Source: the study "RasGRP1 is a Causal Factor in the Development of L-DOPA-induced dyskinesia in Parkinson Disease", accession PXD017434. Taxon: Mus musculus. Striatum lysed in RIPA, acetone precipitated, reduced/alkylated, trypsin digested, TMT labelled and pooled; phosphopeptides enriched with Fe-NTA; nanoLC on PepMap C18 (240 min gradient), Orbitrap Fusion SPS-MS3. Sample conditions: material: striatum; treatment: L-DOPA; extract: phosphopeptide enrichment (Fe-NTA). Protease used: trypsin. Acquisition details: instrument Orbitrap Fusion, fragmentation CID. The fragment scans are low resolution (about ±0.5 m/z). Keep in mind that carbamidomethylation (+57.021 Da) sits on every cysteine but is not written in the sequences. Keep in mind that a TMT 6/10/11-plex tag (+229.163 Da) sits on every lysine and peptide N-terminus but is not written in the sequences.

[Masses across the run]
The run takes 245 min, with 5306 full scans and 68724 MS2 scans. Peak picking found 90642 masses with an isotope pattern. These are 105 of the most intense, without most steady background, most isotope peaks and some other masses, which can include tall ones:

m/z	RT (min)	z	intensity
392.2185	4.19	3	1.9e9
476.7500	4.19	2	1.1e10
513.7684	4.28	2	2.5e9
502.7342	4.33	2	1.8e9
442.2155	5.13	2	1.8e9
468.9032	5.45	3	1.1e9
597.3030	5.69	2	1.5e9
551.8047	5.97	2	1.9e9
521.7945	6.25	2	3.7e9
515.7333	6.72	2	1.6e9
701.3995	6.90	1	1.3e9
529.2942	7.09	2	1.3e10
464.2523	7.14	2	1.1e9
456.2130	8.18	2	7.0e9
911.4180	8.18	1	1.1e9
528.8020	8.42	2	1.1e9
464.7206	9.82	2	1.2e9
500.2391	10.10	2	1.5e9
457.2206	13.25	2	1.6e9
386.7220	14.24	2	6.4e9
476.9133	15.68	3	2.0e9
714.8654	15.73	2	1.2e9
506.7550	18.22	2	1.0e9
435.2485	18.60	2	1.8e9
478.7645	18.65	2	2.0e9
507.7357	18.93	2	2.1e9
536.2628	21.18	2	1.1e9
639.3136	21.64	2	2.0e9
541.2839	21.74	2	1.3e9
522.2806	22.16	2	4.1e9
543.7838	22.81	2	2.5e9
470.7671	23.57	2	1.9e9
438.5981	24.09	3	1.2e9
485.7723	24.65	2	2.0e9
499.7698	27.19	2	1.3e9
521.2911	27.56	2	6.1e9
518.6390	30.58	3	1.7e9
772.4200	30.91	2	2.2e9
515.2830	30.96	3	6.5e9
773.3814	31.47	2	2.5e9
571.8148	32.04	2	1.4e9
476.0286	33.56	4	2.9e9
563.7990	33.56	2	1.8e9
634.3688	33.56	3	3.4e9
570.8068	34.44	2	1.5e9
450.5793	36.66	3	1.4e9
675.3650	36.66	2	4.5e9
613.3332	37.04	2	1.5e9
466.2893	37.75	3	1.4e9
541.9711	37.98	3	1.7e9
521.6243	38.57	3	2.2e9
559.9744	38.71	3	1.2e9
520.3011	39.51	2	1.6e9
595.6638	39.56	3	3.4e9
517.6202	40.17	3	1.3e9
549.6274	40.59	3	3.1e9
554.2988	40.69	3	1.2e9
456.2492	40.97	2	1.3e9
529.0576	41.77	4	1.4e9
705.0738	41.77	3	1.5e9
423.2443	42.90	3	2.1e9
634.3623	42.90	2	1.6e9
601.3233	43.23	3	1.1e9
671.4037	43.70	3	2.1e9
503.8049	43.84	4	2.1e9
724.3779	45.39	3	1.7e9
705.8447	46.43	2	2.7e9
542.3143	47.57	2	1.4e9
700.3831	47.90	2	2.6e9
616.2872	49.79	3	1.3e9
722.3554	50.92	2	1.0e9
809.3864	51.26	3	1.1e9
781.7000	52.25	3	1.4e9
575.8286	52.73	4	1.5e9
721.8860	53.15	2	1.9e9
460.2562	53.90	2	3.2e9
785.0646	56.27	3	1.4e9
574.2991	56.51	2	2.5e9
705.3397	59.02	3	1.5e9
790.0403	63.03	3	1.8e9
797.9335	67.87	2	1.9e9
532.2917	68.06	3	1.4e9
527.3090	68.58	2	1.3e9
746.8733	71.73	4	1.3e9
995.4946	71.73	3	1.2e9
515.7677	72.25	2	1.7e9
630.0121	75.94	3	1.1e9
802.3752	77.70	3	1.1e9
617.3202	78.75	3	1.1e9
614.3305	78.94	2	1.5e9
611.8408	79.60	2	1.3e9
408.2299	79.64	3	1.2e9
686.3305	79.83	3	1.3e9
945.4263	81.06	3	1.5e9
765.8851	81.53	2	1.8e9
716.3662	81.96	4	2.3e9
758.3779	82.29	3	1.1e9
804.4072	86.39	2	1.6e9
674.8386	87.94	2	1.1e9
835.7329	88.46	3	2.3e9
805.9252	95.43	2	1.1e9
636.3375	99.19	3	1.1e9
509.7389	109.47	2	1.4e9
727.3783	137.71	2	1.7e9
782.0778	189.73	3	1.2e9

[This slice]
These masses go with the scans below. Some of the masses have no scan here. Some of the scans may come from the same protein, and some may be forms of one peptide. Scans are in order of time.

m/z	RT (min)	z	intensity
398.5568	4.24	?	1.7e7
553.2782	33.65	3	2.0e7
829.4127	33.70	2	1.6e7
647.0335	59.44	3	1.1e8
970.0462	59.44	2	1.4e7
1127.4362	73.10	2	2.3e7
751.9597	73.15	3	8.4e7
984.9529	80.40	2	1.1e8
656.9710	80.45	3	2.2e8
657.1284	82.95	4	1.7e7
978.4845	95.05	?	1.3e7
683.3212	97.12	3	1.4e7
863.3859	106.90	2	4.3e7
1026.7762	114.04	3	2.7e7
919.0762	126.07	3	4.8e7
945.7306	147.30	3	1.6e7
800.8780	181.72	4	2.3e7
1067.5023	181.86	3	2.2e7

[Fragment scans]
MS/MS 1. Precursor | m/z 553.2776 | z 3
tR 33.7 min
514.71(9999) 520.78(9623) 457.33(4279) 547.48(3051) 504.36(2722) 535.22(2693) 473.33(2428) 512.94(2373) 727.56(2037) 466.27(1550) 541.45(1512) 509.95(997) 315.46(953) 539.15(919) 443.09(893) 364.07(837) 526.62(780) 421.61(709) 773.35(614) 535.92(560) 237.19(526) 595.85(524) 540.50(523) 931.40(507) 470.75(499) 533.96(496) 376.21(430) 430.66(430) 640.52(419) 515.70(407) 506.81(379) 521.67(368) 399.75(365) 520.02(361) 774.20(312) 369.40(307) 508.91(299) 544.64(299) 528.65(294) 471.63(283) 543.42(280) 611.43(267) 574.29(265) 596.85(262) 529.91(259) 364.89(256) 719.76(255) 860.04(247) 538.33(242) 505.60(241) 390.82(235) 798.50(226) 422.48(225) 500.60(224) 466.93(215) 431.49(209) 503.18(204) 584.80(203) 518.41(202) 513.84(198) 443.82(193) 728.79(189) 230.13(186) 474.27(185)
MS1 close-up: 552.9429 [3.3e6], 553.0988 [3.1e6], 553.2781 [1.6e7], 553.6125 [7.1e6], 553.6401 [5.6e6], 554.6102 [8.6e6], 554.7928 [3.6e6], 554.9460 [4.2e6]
Fragment ions: y1 at 376.21; y2 at 473.33; y4 at 727.56; y4^2 at 364.07; y5 at 798.50; y5^2 at 399.75; y6^2 at 443.09; b3 at 574.29; b5 at 773.35; b7 at 931.40; b7^2 at 466.27; b8^2 at 509.95; y4-98^2 at 315.46; b7-18^2 at 457.33; precursor-98^3 at 520.78; precursor-18^3 at 547.48; y2 isotope at 474.27; b5 isotope at 774.20
Hits: {"QTDAQSASS(+79.97)PK": "95%"}

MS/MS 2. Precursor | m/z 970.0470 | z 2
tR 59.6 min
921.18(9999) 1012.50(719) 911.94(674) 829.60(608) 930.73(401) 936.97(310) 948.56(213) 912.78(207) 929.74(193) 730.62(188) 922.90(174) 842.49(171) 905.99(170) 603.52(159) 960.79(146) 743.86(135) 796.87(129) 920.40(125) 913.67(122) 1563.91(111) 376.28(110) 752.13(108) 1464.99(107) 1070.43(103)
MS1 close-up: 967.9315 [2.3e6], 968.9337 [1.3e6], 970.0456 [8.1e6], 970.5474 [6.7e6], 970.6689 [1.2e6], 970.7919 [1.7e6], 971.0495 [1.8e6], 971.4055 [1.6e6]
Fragment ions: y3 at 603.52; y5 at 829.60; b9 at 1563.91; precursor-98^2 at 921.18
Hits: {"KEVQS(+79.97)PEQVK": "90%"}

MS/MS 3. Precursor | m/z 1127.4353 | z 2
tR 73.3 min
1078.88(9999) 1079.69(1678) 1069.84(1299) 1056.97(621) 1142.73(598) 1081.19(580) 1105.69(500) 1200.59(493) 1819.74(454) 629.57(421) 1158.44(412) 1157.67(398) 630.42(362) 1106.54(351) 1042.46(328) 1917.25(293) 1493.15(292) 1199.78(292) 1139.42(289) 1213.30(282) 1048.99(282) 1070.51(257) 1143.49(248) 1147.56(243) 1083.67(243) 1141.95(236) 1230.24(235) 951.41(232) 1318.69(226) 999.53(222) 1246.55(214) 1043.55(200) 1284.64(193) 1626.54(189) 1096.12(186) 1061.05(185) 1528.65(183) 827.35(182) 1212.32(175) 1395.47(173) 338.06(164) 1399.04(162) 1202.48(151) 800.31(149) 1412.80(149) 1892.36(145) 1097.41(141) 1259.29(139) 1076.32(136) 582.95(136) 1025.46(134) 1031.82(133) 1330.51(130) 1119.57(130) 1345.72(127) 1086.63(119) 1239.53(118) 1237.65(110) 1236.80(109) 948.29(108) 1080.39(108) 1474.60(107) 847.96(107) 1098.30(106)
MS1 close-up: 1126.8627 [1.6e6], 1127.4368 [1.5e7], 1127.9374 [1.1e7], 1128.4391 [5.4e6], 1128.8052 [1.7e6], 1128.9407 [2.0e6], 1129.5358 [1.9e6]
Fragment ions: y8 at 1042.46; y9 at 1157.67; b3 at 629.57; y9-18 at 1139.42; b7-98 at 999.53; a7 at 1069.84; precursor-98^2 at 1078.88; y8 isotope at 1043.55
Hits: {"FHDS(+79.97)EGDDTEETEDYR": "90%"}

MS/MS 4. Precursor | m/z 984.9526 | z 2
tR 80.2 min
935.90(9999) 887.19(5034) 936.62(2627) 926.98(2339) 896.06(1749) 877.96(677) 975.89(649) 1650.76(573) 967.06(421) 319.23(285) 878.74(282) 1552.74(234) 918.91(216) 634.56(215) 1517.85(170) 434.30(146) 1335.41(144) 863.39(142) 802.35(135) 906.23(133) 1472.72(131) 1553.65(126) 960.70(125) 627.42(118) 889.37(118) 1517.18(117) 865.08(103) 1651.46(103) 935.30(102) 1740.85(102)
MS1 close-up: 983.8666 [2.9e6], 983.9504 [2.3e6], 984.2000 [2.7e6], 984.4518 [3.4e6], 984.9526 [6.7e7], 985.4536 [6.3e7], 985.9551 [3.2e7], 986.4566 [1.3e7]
Fragment ions: y3 at 319.23; y4 at 434.30; y6 at 634.56; b13 at 1650.76; b4-98 at 627.42; b13-98 at 1552.74; precursor-98^2 at 935.90; precursor-18^2 at 975.89; b13-98 isotope at 1553.65
Hits: {"S(+79.97)RTAS(+79.97)LTSAASIDGSR": "20%", "S(+79.97)RTASLT(+79.97)SAASIDGSR": "15%", "SRT(+79.97)AS(+79.97)LTSAASIDGSR": "15%", "SRT(+79.97)ASLT(+79.97)SAASIDGSR": "10%"}

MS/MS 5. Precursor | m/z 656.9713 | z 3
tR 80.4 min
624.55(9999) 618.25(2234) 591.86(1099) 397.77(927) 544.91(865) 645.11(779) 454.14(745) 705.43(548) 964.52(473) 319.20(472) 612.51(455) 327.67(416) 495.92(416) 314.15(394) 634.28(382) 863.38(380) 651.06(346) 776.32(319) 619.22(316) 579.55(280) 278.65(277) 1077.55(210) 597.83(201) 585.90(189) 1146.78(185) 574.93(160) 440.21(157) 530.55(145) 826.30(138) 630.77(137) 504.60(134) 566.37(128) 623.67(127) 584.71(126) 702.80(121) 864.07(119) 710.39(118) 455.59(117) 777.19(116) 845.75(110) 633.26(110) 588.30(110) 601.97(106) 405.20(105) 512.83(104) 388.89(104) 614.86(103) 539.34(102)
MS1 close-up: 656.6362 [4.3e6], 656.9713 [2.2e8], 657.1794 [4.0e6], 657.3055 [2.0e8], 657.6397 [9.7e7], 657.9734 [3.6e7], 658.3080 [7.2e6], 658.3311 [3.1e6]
Fragment ions: y3 at 319.20; y6 at 634.28; y7 at 705.43; y8 at 776.32; y9 at 863.38; y10 at 964.52; y11 at 1077.55; b3^2 at 327.67; b3-98^2 at 278.65; b4-98^2 at 314.15; b5-98^2 at 397.77; b6-98^2 at 454.14; b7-18^2 at 544.91; precursor-98^3 at 624.55; precursor-18^3 at 651.06; y8 isotope at 777.19
Hits: {"S(+79.97)RTAS(+79.97)LTSAASIDGSR": "80%", "SRT(+79.97)AS(+79.97)LTSAASIDGSR": "20%"}

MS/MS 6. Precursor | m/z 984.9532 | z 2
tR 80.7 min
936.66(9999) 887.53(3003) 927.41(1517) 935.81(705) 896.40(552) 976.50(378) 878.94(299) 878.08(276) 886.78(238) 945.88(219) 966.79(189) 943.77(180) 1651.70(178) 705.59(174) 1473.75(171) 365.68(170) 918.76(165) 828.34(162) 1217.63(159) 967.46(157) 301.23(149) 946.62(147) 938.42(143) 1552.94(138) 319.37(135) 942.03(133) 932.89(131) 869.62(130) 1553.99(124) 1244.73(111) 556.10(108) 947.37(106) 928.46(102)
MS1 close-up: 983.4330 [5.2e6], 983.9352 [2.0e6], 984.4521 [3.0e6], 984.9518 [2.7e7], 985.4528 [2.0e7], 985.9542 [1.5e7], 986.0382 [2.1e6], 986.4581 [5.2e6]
Fragment ions: y3 at 319.37; y10-98 at 946.62; b13-98 at 1552.94; b13-98 isotope at 1553.99
Hits: {"S(+79.97)RTASLTS(+79.97)AASIDGSR": "20%", "SRT(+79.97)ASLTS(+79.97)AASIDGSR": "15%", "S(+79.97)RTASLTSAAS(+79.97)IDGSR": "15%", "SRT(+79.97)ASLTSAAS(+79.97)IDGSR": "10%"}

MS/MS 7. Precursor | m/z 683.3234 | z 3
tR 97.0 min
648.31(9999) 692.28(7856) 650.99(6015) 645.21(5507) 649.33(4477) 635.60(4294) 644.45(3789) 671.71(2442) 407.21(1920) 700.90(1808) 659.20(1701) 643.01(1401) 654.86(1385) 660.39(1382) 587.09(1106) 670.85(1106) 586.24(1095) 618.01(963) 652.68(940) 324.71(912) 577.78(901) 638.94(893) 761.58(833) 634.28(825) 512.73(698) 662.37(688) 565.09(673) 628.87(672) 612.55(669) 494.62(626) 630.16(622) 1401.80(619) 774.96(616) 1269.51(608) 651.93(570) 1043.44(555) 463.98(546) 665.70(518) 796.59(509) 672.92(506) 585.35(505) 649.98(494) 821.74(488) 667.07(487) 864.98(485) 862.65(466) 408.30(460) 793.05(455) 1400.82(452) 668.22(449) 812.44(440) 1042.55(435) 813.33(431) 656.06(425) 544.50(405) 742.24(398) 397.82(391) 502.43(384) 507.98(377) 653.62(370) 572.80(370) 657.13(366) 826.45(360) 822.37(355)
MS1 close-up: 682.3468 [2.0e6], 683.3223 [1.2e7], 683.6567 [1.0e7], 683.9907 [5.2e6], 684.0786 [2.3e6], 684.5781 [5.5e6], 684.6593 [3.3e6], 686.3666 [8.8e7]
Fragment ions: y4 at 407.21; y7 at 648.31; y7^2 at 324.71; y8 at 761.58; b4 at 659.20; b5 at 826.45; b7 at 1042.55; b10^2 at 644.45; b11 at 1400.82; b13^2 at 793.05; b10-18^2 at 635.60; b11-18^2 at 692.28; b14-18^2 at 812.44; precursor-98^3 at 650.99; y4 isotope at 408.30; y7 isotope at 649.33
Hits: {"TLSQS(+79.97)SESGTLPSGPPGH": "60%", "TLS(+79.97)QSSESGTLPSGPPGH": "20%", "TLSQSS(+79.97)ESGTLPSGPPGH": "5%"}

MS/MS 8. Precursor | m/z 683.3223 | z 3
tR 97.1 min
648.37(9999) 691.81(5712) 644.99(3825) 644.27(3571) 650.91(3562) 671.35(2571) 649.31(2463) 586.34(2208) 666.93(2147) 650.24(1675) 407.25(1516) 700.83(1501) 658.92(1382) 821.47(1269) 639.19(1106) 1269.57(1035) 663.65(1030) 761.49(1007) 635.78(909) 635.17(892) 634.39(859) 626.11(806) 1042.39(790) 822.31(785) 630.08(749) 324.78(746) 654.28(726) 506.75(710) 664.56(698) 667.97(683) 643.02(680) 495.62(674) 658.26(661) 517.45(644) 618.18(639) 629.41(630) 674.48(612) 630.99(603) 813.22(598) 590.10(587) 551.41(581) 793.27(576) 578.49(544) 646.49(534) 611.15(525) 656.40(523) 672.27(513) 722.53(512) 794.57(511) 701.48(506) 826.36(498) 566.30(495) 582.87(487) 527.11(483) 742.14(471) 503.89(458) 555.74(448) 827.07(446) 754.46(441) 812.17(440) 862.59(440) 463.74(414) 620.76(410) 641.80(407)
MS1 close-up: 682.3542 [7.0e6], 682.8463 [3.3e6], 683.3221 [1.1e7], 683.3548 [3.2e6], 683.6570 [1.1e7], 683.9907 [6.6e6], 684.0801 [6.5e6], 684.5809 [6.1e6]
Fragment ions: y4 at 407.25; y6 at 551.41; y7 at 648.37; y8 at 761.49; y9 at 862.59; y11^2 at 503.89; b5 at 826.36; b7 at 1042.39; b10^2 at 644.27; y14-98^2 at 646.49; b10-18 at 1269.57; b10-18^2 at 635.17; b11-18^2 at 691.81; b11^2 or b12-98^2 at 700.83; precursor-98^3 at 650.91; y7 isotope at 649.31
Hits: {"TLSQS(+79.97)SESGTLPSGPPGH": "40%", "TLS(+79.97)QSSESGTLPSGPPGH": "30%", "TLSQSS(+79.97)ESGTLPSGPPGH": "15%", "T(+79.97)LSQSSESGTLPSGPPGH": "5%"}

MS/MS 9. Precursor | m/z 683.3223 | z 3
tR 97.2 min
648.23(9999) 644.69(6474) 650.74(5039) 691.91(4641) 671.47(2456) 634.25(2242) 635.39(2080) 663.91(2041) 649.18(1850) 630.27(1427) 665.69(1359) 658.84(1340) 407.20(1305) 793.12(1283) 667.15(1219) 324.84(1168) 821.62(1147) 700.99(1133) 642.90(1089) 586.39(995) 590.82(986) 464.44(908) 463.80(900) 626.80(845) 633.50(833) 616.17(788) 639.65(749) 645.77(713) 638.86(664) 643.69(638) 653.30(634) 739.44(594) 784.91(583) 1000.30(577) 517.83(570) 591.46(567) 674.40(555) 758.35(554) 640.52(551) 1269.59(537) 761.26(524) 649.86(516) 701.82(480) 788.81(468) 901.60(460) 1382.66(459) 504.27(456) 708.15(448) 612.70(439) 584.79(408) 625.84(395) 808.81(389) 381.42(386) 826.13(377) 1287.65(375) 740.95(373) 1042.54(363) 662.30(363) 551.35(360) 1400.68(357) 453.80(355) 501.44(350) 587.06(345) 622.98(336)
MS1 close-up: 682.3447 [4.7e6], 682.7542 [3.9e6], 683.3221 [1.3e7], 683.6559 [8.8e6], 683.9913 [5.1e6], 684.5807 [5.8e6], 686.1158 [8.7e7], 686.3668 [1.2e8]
Fragment ions: y4 at 407.20; y5 at 464.44; y6 at 551.35; y7 at 648.23; y7^2 at 324.84; y8 at 761.26; b4 at 739.44; b7 at 1042.54; b10 at 1287.65; b10^2 at 644.69; b11 at 1400.68; b11^2 at 700.99; b13^2 at 793.12; b14^2 at 821.62; y7-18 at 630.27; b9-18^2 at 584.79; b10-18 at 1269.59; b11-18 at 1382.66; b11-18^2 at 691.91; precursor-98^3 at 650.74; y7 isotope at 649.18
Hits: {"TLS(+79.97)QSSESGTLPSGPPGH": "45%", "TLSQS(+79.97)SESGTLPSGPPGH": "15%", "TLSQSS(+79.97)ESGTLPSGPPGH": "10%", "T(+79.97)LSQSSESGTLPSGPPGH": "10%"}

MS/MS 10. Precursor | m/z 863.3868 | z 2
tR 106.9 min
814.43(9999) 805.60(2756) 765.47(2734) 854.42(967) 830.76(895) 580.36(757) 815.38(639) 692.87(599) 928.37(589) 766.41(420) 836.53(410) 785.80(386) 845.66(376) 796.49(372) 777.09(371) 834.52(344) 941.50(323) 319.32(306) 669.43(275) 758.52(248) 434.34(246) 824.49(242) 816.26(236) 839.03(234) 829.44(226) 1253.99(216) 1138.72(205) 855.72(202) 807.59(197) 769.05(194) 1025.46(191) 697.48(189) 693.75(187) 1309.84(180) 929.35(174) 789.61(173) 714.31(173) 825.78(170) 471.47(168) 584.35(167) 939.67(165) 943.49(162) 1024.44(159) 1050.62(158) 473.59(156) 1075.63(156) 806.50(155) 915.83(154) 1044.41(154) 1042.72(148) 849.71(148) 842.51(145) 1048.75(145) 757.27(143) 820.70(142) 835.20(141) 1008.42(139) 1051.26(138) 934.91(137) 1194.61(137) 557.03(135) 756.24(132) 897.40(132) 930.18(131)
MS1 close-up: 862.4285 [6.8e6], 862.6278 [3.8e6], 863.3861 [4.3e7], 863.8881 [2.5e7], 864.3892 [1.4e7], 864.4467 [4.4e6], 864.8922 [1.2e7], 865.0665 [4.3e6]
Fragment ions: y3 at 319.32; y4 at 434.34; b7 at 941.50; y8-98 at 758.52; y9-98 at 845.66; b3-98 at 471.47; b5-18 at 765.47; b10-98 at 1194.61; precursor-98^2 at 814.43; precursor-18^2 at 854.42; b5-18 isotope at 766.41
Hits: {"TAS(+79.97)LTSAAS(+79.97)IDGSR": "50%", "T(+79.97)ASLTSAAS(+79.97)IDGSR": "40%"}

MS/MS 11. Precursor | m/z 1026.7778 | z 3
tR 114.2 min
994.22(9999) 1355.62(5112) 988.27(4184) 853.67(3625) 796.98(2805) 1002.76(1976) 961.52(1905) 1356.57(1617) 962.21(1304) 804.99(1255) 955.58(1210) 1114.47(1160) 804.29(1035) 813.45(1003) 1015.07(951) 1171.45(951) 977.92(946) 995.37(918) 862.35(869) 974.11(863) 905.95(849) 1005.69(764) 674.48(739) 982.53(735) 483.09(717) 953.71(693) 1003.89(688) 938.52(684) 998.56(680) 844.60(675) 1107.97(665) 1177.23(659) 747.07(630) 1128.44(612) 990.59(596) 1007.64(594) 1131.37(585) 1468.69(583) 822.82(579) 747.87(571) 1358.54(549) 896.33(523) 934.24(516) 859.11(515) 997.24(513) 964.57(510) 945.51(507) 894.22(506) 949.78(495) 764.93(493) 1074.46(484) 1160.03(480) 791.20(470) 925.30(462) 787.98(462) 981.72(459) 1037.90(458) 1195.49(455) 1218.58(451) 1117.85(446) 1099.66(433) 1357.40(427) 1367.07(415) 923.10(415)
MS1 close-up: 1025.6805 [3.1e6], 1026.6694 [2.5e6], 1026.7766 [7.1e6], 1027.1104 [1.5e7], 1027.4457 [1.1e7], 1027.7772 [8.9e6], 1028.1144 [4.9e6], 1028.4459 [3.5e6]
Fragment ions: y10 at 1114.47; y11 at 1171.45; y13 at 1355.62; y14 at 1468.69; y18^2 at 962.21; y19^2 at 1005.69; b20^2 at 1177.23; y16-98^2 at 804.99; b6-18 at 964.57; b12-18^2 at 796.98; b13-98^2 at 813.45; b16-98^2 at 934.24; b16-18^2 at 974.11; y16^2 or b13-18^2 at 853.67; b13^2 or b14-98^2 at 862.35; precursor-98^3 at 994.22; y13 isotope at 1356.57
Hits: {"SRTLS(+79.97)QSSESGT(+79.97)LPSGPPGHTMEVSC": "15%", "SRT(+79.97)LSQSSESGT(+79.97)LPSGPPGHTMEVSC": "10%", "S(+79.97)RTLSQSSESGT(+79.97)LPSGPPGHTMEVSC": "10%", "SRTLSQS(+79.97)SESGT(+79.97)LPSGPPGHTMEVSC": "10%"}

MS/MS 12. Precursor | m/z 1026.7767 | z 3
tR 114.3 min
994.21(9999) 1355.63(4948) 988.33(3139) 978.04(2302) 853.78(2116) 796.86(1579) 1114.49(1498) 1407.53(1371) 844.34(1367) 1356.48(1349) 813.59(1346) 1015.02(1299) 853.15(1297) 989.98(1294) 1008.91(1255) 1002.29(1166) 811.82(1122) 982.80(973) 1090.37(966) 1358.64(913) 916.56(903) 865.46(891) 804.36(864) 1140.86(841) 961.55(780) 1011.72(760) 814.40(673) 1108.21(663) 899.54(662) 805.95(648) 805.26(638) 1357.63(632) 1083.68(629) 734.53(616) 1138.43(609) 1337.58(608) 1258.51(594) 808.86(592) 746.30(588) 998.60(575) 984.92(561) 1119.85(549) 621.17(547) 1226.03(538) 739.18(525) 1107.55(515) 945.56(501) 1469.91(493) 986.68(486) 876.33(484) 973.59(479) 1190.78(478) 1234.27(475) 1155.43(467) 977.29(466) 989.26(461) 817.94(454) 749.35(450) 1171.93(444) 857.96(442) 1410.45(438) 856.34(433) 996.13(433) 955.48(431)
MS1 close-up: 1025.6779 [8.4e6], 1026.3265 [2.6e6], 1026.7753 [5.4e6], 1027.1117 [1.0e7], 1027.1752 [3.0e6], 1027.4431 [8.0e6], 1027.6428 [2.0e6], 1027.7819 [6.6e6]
Fragment ions: y10 at 1114.49; y12 at 1258.51; y13 at 1355.63; b24^2 at 1407.53; b13-98^2 at 813.59; b17-98^2 or b16^2 at 982.80; precursor-98^3 at 994.21; y13 isotope at 1356.48
Hits: {"SRTLSQSS(+79.97)ESGT(+79.97)LPSGPPGHTMEVSC": "15%", "SRTLSQSSES(+79.97)GT(+79.97)LPSGPPGHTMEVSC": "15%", "SRTLSQS(+79.97)SESGT(+79.97)LPSGPPGHTMEVSC": "10%", "SRTLSQSS(+79.97)ES(+79.97)GTLPSGPPGHTMEVSC": "5%"}

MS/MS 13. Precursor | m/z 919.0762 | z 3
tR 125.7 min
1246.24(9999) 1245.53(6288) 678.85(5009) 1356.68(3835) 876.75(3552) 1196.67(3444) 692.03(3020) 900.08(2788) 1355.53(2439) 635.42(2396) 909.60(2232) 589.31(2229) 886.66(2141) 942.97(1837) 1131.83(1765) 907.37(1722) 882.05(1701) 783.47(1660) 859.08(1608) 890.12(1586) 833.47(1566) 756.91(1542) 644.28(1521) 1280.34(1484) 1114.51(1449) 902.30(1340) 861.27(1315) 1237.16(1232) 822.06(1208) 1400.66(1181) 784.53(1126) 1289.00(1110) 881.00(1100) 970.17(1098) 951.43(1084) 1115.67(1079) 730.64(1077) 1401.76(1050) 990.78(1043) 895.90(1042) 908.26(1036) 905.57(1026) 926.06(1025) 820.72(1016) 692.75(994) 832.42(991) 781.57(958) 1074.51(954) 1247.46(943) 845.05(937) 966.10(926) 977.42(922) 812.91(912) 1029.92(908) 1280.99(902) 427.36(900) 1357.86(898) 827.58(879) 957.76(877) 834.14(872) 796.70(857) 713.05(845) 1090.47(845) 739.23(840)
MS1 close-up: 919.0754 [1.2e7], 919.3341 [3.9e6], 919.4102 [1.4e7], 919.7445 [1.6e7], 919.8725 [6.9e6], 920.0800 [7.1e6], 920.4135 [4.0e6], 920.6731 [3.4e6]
Fragment ions: y10 at 1114.51; y13 at 1355.53; b6 at 833.47; b11 at 1400.66; b20^2 at 1131.83; b22^2 at 1245.53; b23^2 at 1289.00; y8-18 at 902.30; b16-18^2 at 909.60; precursor-98^3 at 886.66; y10 isotope at 1115.67; b11 isotope at 1401.76
Hits: {"TLSQSSES(+79.97)GTLPSGPPGHTMEVSC": "35%", "TLS(+79.97)QSSESGTLPSGPPGHTMEVSC": "20%", "TLSQSSESGT(+79.97)LPSGPPGHTMEVSC": "10%", "TLSQS(+79.97)SESGTLPSGPPGHTMEVSC": "10%"}

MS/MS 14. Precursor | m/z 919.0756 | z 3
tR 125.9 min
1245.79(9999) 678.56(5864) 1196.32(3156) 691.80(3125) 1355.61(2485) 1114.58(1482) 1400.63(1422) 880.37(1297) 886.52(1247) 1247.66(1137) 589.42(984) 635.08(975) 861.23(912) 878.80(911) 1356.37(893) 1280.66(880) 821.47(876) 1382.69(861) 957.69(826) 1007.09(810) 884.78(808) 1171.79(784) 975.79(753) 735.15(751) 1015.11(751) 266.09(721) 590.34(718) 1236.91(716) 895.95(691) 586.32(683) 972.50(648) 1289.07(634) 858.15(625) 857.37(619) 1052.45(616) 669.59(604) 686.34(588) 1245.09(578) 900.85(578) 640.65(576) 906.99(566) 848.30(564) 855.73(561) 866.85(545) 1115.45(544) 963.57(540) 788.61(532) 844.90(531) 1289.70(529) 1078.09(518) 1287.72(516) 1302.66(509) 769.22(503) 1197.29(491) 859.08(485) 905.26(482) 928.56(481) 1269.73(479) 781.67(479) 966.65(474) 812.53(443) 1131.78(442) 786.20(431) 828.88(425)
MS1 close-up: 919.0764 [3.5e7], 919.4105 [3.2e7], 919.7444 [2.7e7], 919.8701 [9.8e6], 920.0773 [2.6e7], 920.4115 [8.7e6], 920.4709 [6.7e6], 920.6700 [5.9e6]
Fragment ions: y2 at 266.09; y10 at 1114.58; y11^2 at 586.32; y13 at 1355.61; y13^2 at 678.56; y14^2 at 735.15; y17^2 at 857.37; b10 at 1287.72; b11 at 1400.63; b20^2 at 1131.78; b21^2 at 1196.32; b22^2 at 1245.79; b23^2 at 1289.07; b11-98 at 1302.66; b11-18 at 1382.69; b14-18^2 at 812.53; b15-18^2 at 861.23; b18-98^2 at 966.65; precursor-98^3 at 886.52; y10 isotope at 1115.45
Hits: {"TLSQS(+79.97)SESGTLPSGPPGHTMEVSC": "25%", "TLSQSS(+79.97)ESGTLPSGPPGHTMEVSC": "25%", "TLS(+79.97)QSSESGTLPSGPPGHTMEVSC": "20%", "TLSQSSES(+79.97)GTLPSGPPGHTMEVSC": "15%"}

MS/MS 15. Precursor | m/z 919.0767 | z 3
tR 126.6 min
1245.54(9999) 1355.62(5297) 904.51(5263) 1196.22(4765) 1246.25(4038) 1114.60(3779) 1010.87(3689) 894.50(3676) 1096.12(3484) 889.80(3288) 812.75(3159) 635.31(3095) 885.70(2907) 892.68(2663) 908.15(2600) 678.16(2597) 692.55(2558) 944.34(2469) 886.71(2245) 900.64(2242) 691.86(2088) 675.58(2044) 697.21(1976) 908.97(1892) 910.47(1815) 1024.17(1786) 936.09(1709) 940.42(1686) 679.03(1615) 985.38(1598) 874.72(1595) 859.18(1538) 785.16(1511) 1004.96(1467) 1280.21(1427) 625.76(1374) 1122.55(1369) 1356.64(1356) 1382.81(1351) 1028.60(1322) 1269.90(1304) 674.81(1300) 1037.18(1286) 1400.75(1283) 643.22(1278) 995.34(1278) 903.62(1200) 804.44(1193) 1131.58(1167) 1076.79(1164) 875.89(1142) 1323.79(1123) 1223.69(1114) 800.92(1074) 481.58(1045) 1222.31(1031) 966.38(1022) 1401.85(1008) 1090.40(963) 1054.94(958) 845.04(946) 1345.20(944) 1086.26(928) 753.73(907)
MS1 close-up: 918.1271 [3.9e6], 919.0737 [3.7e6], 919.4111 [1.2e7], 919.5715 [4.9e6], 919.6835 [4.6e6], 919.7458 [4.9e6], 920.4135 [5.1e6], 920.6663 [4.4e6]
Fragment ions: y10 at 1114.60; y13 at 1355.62; y13^2 at 678.16; b11 at 1400.75; b20^2 at 1131.58; b21^2 at 1196.22; b22^2 at 1245.54; b23-18^2 at 1280.21; y13 isotope at 1356.64; b11 isotope at 1401.85
Hits: {"TLSQS(+79.97)SESGTLPSGPPGHTMEVSC": "25%", "TLS(+79.97)QSSESGTLPSGPPGHTMEVSC": "25%", "TLSQSS(+79.97)ESGTLPSGPPGHTMEVSC": "15%", "TLSQSSES(+79.97)GTLPSGPPGHTMEVSC": "10%"}

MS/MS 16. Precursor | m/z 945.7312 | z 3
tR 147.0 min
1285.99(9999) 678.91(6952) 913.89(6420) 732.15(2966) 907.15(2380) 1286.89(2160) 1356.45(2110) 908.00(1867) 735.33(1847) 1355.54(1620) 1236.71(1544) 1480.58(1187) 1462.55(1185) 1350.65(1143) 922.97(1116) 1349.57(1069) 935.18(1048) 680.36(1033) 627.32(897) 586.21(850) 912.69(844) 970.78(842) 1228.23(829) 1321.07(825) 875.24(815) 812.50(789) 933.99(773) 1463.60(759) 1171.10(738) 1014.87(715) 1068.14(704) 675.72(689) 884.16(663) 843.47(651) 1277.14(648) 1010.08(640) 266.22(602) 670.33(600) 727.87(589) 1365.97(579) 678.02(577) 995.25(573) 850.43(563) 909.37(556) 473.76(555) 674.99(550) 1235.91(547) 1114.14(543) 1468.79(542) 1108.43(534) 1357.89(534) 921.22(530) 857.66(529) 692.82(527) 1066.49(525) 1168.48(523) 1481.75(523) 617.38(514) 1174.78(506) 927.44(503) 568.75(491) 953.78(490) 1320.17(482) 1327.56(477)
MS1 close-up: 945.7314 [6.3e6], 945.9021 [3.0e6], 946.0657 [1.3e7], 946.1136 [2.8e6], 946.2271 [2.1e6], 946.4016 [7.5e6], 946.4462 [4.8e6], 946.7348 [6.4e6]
Fragment ions: y2 at 266.22; y11^2 at 586.21; y13 at 1355.54; y14 at 1468.79; y14^2 at 735.33; b11 at 1480.58; b21^2 at 1235.91; b22^2 at 1285.99; b9-98 at 1168.48; b10-18 at 1349.57; b11-18 at 1462.55; b14-98^2 at 812.50; b16-98^2 at 909.37; b22-98^2 at 1236.71; b23-18^2 at 1320.17; b11 isotope at 1481.75
Hits: {"TLS(+79.97)QSSES(+79.97)GTLPSGPPGHTMEVSC": "10%", "TLSQS(+79.97)S(+79.97)ESGTLPSGPPGHTMEVSC": "10%", "TLSQS(+79.97)SES(+79.97)GTLPSGPPGHTMEVSC": "10%", "TLSQSS(+79.97)ES(+79.97)GTLPSGPPGHTMEVSC": "10%"}

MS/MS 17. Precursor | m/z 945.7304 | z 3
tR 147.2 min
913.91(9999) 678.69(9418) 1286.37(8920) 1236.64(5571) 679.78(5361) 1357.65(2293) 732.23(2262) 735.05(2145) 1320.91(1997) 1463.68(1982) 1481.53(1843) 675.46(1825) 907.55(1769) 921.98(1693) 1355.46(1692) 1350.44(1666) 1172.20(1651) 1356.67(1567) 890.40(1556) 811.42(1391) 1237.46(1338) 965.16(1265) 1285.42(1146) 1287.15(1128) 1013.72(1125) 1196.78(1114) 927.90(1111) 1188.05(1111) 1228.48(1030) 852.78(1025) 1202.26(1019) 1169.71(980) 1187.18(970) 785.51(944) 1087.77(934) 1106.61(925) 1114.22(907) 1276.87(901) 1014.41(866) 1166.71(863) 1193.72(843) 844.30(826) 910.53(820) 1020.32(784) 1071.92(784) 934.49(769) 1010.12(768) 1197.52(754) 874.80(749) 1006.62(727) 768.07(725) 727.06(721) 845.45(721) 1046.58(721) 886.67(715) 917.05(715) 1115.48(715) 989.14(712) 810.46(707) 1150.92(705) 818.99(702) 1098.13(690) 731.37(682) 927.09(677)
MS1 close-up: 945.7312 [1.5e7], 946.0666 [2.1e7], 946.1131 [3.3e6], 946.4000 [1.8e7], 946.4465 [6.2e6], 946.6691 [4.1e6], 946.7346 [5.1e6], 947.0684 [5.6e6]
Fragment ions: y13 at 1355.46; y13^2 at 678.69; y14^2 at 735.05; y15^2 at 785.51; y18^2 at 921.98; y22^2 at 1196.78; b22^2 at 1285.42; b10-17 at 1350.44; b11-17 at 1463.68; b18-98^2 at 1006.62; b18-18^2 at 1046.58; b21-98^2 at 1187.18
Hits: {"TLS(+79.97)QS(+79.97)SESGTLPSGPPGHTMEVSC": "10%", "TLS(+79.97)QSS(+79.97)ESGTLPSGPPGHTMEVSC": "10%", "TLS(+79.97)QSSES(+79.97)GTLPSGPPGHTMEVSC": "10%", "TLSQS(+79.97)S(+79.97)ESGTLPSGPPGHTMEVSC": "10%"}

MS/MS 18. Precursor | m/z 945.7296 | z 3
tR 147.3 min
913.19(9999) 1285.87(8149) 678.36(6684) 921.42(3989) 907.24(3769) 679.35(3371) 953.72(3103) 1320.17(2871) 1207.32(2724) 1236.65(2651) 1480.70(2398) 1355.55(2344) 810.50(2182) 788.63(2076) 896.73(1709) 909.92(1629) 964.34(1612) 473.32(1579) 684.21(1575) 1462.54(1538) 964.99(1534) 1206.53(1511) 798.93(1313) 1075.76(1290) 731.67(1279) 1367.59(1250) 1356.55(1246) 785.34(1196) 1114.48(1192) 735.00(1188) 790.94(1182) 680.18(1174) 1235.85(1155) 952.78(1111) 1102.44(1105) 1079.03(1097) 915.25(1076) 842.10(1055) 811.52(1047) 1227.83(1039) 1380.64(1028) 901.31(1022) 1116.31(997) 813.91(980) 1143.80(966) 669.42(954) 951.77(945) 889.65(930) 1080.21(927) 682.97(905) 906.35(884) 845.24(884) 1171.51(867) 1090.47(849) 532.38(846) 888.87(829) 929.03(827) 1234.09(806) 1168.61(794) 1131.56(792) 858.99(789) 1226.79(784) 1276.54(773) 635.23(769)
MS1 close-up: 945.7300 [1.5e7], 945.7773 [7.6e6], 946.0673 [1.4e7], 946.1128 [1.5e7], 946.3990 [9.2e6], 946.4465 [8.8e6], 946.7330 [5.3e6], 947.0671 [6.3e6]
Fragment ions: y10 at 1114.48; y11 at 1171.51; y13 at 1355.55; y13^2 at 678.36; y14^2 at 735.00; y15^2 at 785.34; y16^2 at 813.91; y18^2 at 921.42; b5 at 906.35; b10 at 1367.59; b11 at 1480.70; b22^2 at 1285.87; y7-18 at 845.24; b9-98 at 1168.61; b10-98^2 at 635.23; b11-18 at 1462.54; b22-18^2 at 1276.54; b23-18^2 at 1320.17; b15^2 or b16-98^2 at 909.92; precursor-98^3 at 913.19; y13 isotope at 1356.55
Hits: {"TLS(+79.97)QS(+79.97)SESGTLPSGPPGHTMEVSC": "25%", "TLS(+79.97)QSSES(+79.97)GTLPSGPPGHTMEVSC": "10%", "TLSQS(+79.97)S(+79.97)ESGTLPSGPPGHTMEVSC": "10%", "TLS(+79.97)QSS(+79.97)ESGTLPSGPPGHTMEVSC": "10%"}

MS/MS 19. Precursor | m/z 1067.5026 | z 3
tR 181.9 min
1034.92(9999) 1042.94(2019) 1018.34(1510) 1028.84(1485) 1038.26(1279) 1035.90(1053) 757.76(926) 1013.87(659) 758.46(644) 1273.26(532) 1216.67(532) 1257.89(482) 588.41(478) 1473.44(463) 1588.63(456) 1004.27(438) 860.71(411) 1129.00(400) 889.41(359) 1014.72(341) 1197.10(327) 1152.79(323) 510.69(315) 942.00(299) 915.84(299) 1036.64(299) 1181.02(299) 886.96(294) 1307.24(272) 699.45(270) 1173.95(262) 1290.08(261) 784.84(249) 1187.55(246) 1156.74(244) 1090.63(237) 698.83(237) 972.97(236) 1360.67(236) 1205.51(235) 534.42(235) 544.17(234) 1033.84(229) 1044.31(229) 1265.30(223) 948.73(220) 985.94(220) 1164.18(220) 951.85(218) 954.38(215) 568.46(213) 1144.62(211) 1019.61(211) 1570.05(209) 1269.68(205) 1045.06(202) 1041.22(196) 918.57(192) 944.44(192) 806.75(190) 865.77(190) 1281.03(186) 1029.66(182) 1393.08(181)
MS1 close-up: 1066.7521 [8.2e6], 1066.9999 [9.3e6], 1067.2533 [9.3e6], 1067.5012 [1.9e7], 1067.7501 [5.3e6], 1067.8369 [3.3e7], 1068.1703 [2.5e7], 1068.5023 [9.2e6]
Fragment ions: y3 at 534.42; y15^2 at 1156.74; y17^2 at 1307.24; b4 at 588.41; b6 at 889.41; b7 at 1004.27; b10 at 1360.67; b12 at 1588.63; b17^2 at 1269.68; y9-98^2 at 757.76; y13-98^2 at 985.94; precursor-98^3 at 1034.92
Hits: {"ADGDWDDQEVLDYFS(+79.97)DKESAK": "90%", "ADGDWDDQEVLDY(+79.97)FSDKESAK": "5%"}

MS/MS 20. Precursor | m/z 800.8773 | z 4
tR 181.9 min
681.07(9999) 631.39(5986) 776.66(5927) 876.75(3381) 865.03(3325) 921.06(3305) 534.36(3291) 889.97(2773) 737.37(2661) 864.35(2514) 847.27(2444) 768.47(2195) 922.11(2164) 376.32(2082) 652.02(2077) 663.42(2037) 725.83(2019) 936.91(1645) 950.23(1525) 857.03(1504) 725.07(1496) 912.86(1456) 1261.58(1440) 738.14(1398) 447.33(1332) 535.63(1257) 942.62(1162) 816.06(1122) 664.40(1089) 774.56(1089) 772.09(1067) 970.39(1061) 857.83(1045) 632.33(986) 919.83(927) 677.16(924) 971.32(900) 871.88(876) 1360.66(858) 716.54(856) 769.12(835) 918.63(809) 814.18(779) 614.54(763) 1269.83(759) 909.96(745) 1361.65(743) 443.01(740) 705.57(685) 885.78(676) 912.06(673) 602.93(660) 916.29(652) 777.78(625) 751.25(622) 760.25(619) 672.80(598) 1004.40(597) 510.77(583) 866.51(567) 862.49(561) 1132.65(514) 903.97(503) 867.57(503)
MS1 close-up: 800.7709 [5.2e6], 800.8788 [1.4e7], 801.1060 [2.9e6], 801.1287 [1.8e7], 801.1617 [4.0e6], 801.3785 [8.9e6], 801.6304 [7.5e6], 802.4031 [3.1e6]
Same neutral mass as scan 19, at another charge and at about the same time. The peaks in common include that scan's b7, b10, b17^2 and y3.
Fragment ions: y1 at 376.32; y2 at 447.33; y3 at 534.36; y4 at 663.42; y5^2 at 510.77; y7^2 at 652.02; y10^2 at 864.35; y11^2 at 921.06; y12^2 at 970.39; b7 at 1004.40; b8 at 1132.65; b9 at 1261.58; b9^2 at 631.39; b10 at 1360.66; b10^2 at 681.07; b11^2 at 737.37; b13^2 at 876.75; b14^2 at 950.23; b17^2 at 1269.83; y7-98^2 at 602.93; y11-18^2 at 912.06; y17^3 or y11-98^2 at 871.88; precursor-98^4 at 776.66; y4 isotope at 664.40; b10 isotope at 1361.65
Hits: {"ADGDWDDQEVLDYFS(+79.97)DKESAK": "90%", "ADGDWDDQEVLDY(+79.97)FSDKESAK": "10%"}

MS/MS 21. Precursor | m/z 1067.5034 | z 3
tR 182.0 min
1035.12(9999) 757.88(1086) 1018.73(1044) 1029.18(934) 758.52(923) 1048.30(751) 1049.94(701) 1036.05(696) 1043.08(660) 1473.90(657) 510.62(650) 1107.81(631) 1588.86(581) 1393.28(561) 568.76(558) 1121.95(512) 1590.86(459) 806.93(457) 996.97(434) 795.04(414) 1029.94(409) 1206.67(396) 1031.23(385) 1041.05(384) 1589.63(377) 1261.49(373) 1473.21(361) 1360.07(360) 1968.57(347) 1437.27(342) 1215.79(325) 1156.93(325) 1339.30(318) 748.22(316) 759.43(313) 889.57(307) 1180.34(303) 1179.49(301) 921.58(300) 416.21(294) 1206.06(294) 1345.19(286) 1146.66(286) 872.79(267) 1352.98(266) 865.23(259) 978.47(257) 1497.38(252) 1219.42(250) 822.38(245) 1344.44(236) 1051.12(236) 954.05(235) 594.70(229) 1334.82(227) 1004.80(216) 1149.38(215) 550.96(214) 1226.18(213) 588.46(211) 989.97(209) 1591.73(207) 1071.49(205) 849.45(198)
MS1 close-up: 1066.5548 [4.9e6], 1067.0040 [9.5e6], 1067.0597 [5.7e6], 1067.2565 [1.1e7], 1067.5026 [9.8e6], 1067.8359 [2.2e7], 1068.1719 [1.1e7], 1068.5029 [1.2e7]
Same precursor as scan 19 and at about the same time. A modification may sit on another residue here, which would move the fragments between the two sites. Shared peaks include scan 19's b4, b6 and b12.
Fragment ions: y5^2 at 550.96; y6 at 1215.79; y9^2 at 806.93; y19^2 at 1393.28; b2 at 416.21; b4 at 588.46; b6 at 889.57; b9 at 1261.49; b12 at 1588.86; b12^2 at 795.04; y9-98^2 at 757.88; y15-98^2 at 1107.81; y19-98^2 at 1344.44; precursor-98^3 at 1035.12
Hits: {"ADGDWDDQEVLDYFSDKES(+79.97)AK": "65%", "ADGDWDDQEVLDYFS(+79.97)DKESAK": "30%"}

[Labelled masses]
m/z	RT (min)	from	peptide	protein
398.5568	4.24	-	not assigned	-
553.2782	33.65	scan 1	QTDAQSASS(+79.97)PK	Grip1
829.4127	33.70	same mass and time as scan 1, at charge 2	QTDAQSASS(+79.97)PK	Grip1
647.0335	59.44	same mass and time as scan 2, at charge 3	KEVQS(+79.97)PEQVK	Bclaf1
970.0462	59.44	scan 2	KEVQS(+79.97)PEQVK	Bclaf1
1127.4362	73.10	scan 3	FHDS(+79.97)EGDDTEETEDYR	Bclaf1
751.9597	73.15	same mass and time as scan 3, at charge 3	FHDS(+79.97)EGDDTEETEDYR	Bclaf1
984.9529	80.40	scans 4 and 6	S(+79.97)RTASLTS(+79.97)AASIDGSR (only a guess)	Ndrg2, if the peptide is right
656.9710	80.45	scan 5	S(+79.97)RTAS(+79.97)LTSAASIDGSR (site uncertain)	Ndrg2
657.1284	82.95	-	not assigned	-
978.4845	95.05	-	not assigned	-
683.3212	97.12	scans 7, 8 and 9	TLSQS(+79.97)SESGTLPSGPPGH (site uncertain)	Ndrg2
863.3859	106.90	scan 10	TAS(+79.97)LTSAAS(+79.97)IDGSR (site uncertain)	Ndrg2
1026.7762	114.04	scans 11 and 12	SRTLSQSS(+79.97)ESGT(+79.97)LPSGPPGHTMEVSC (only a guess)	Ndrg2, if the peptide is right
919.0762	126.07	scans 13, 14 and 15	TLSQSSES(+79.97)GTLPSGPPGHTMEVSC (only a guess)	Ndrg2, if the peptide is right
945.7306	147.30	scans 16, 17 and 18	TLS(+79.97)QS(+79.97)SESGTLPSGPPGHTMEVSC (only a guess)	Ndrg2, if the peptide is right
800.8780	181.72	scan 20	ADGDWDDQEVLDYFS(+79.97)DKESAK (site uncertain)	Bclaf1
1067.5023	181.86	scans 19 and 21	ADGDWDDQEVLDYFS(+79.97)DKESAK (site uncertain)	Bclaf1

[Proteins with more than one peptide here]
- Scans 2, 3, 19, 20 and 21: 3 peptides of Bcl-2-associated transcription factor 1 (Bclaf1, Q8K019). These scans cover residues 369-389, 392-407 and 490-499 of its 919 residues.
- Scans 5, 7, 8, 9, 10 and 14: 4 peptides of Protein NDRG2 (Ndrg2, Q9QYG0). These scans cover residues 328-343 and 348-371 of its 371 residues. Scans 4, 6, 11, 12, 13, 15, 16, 17 and 18 may belong here too.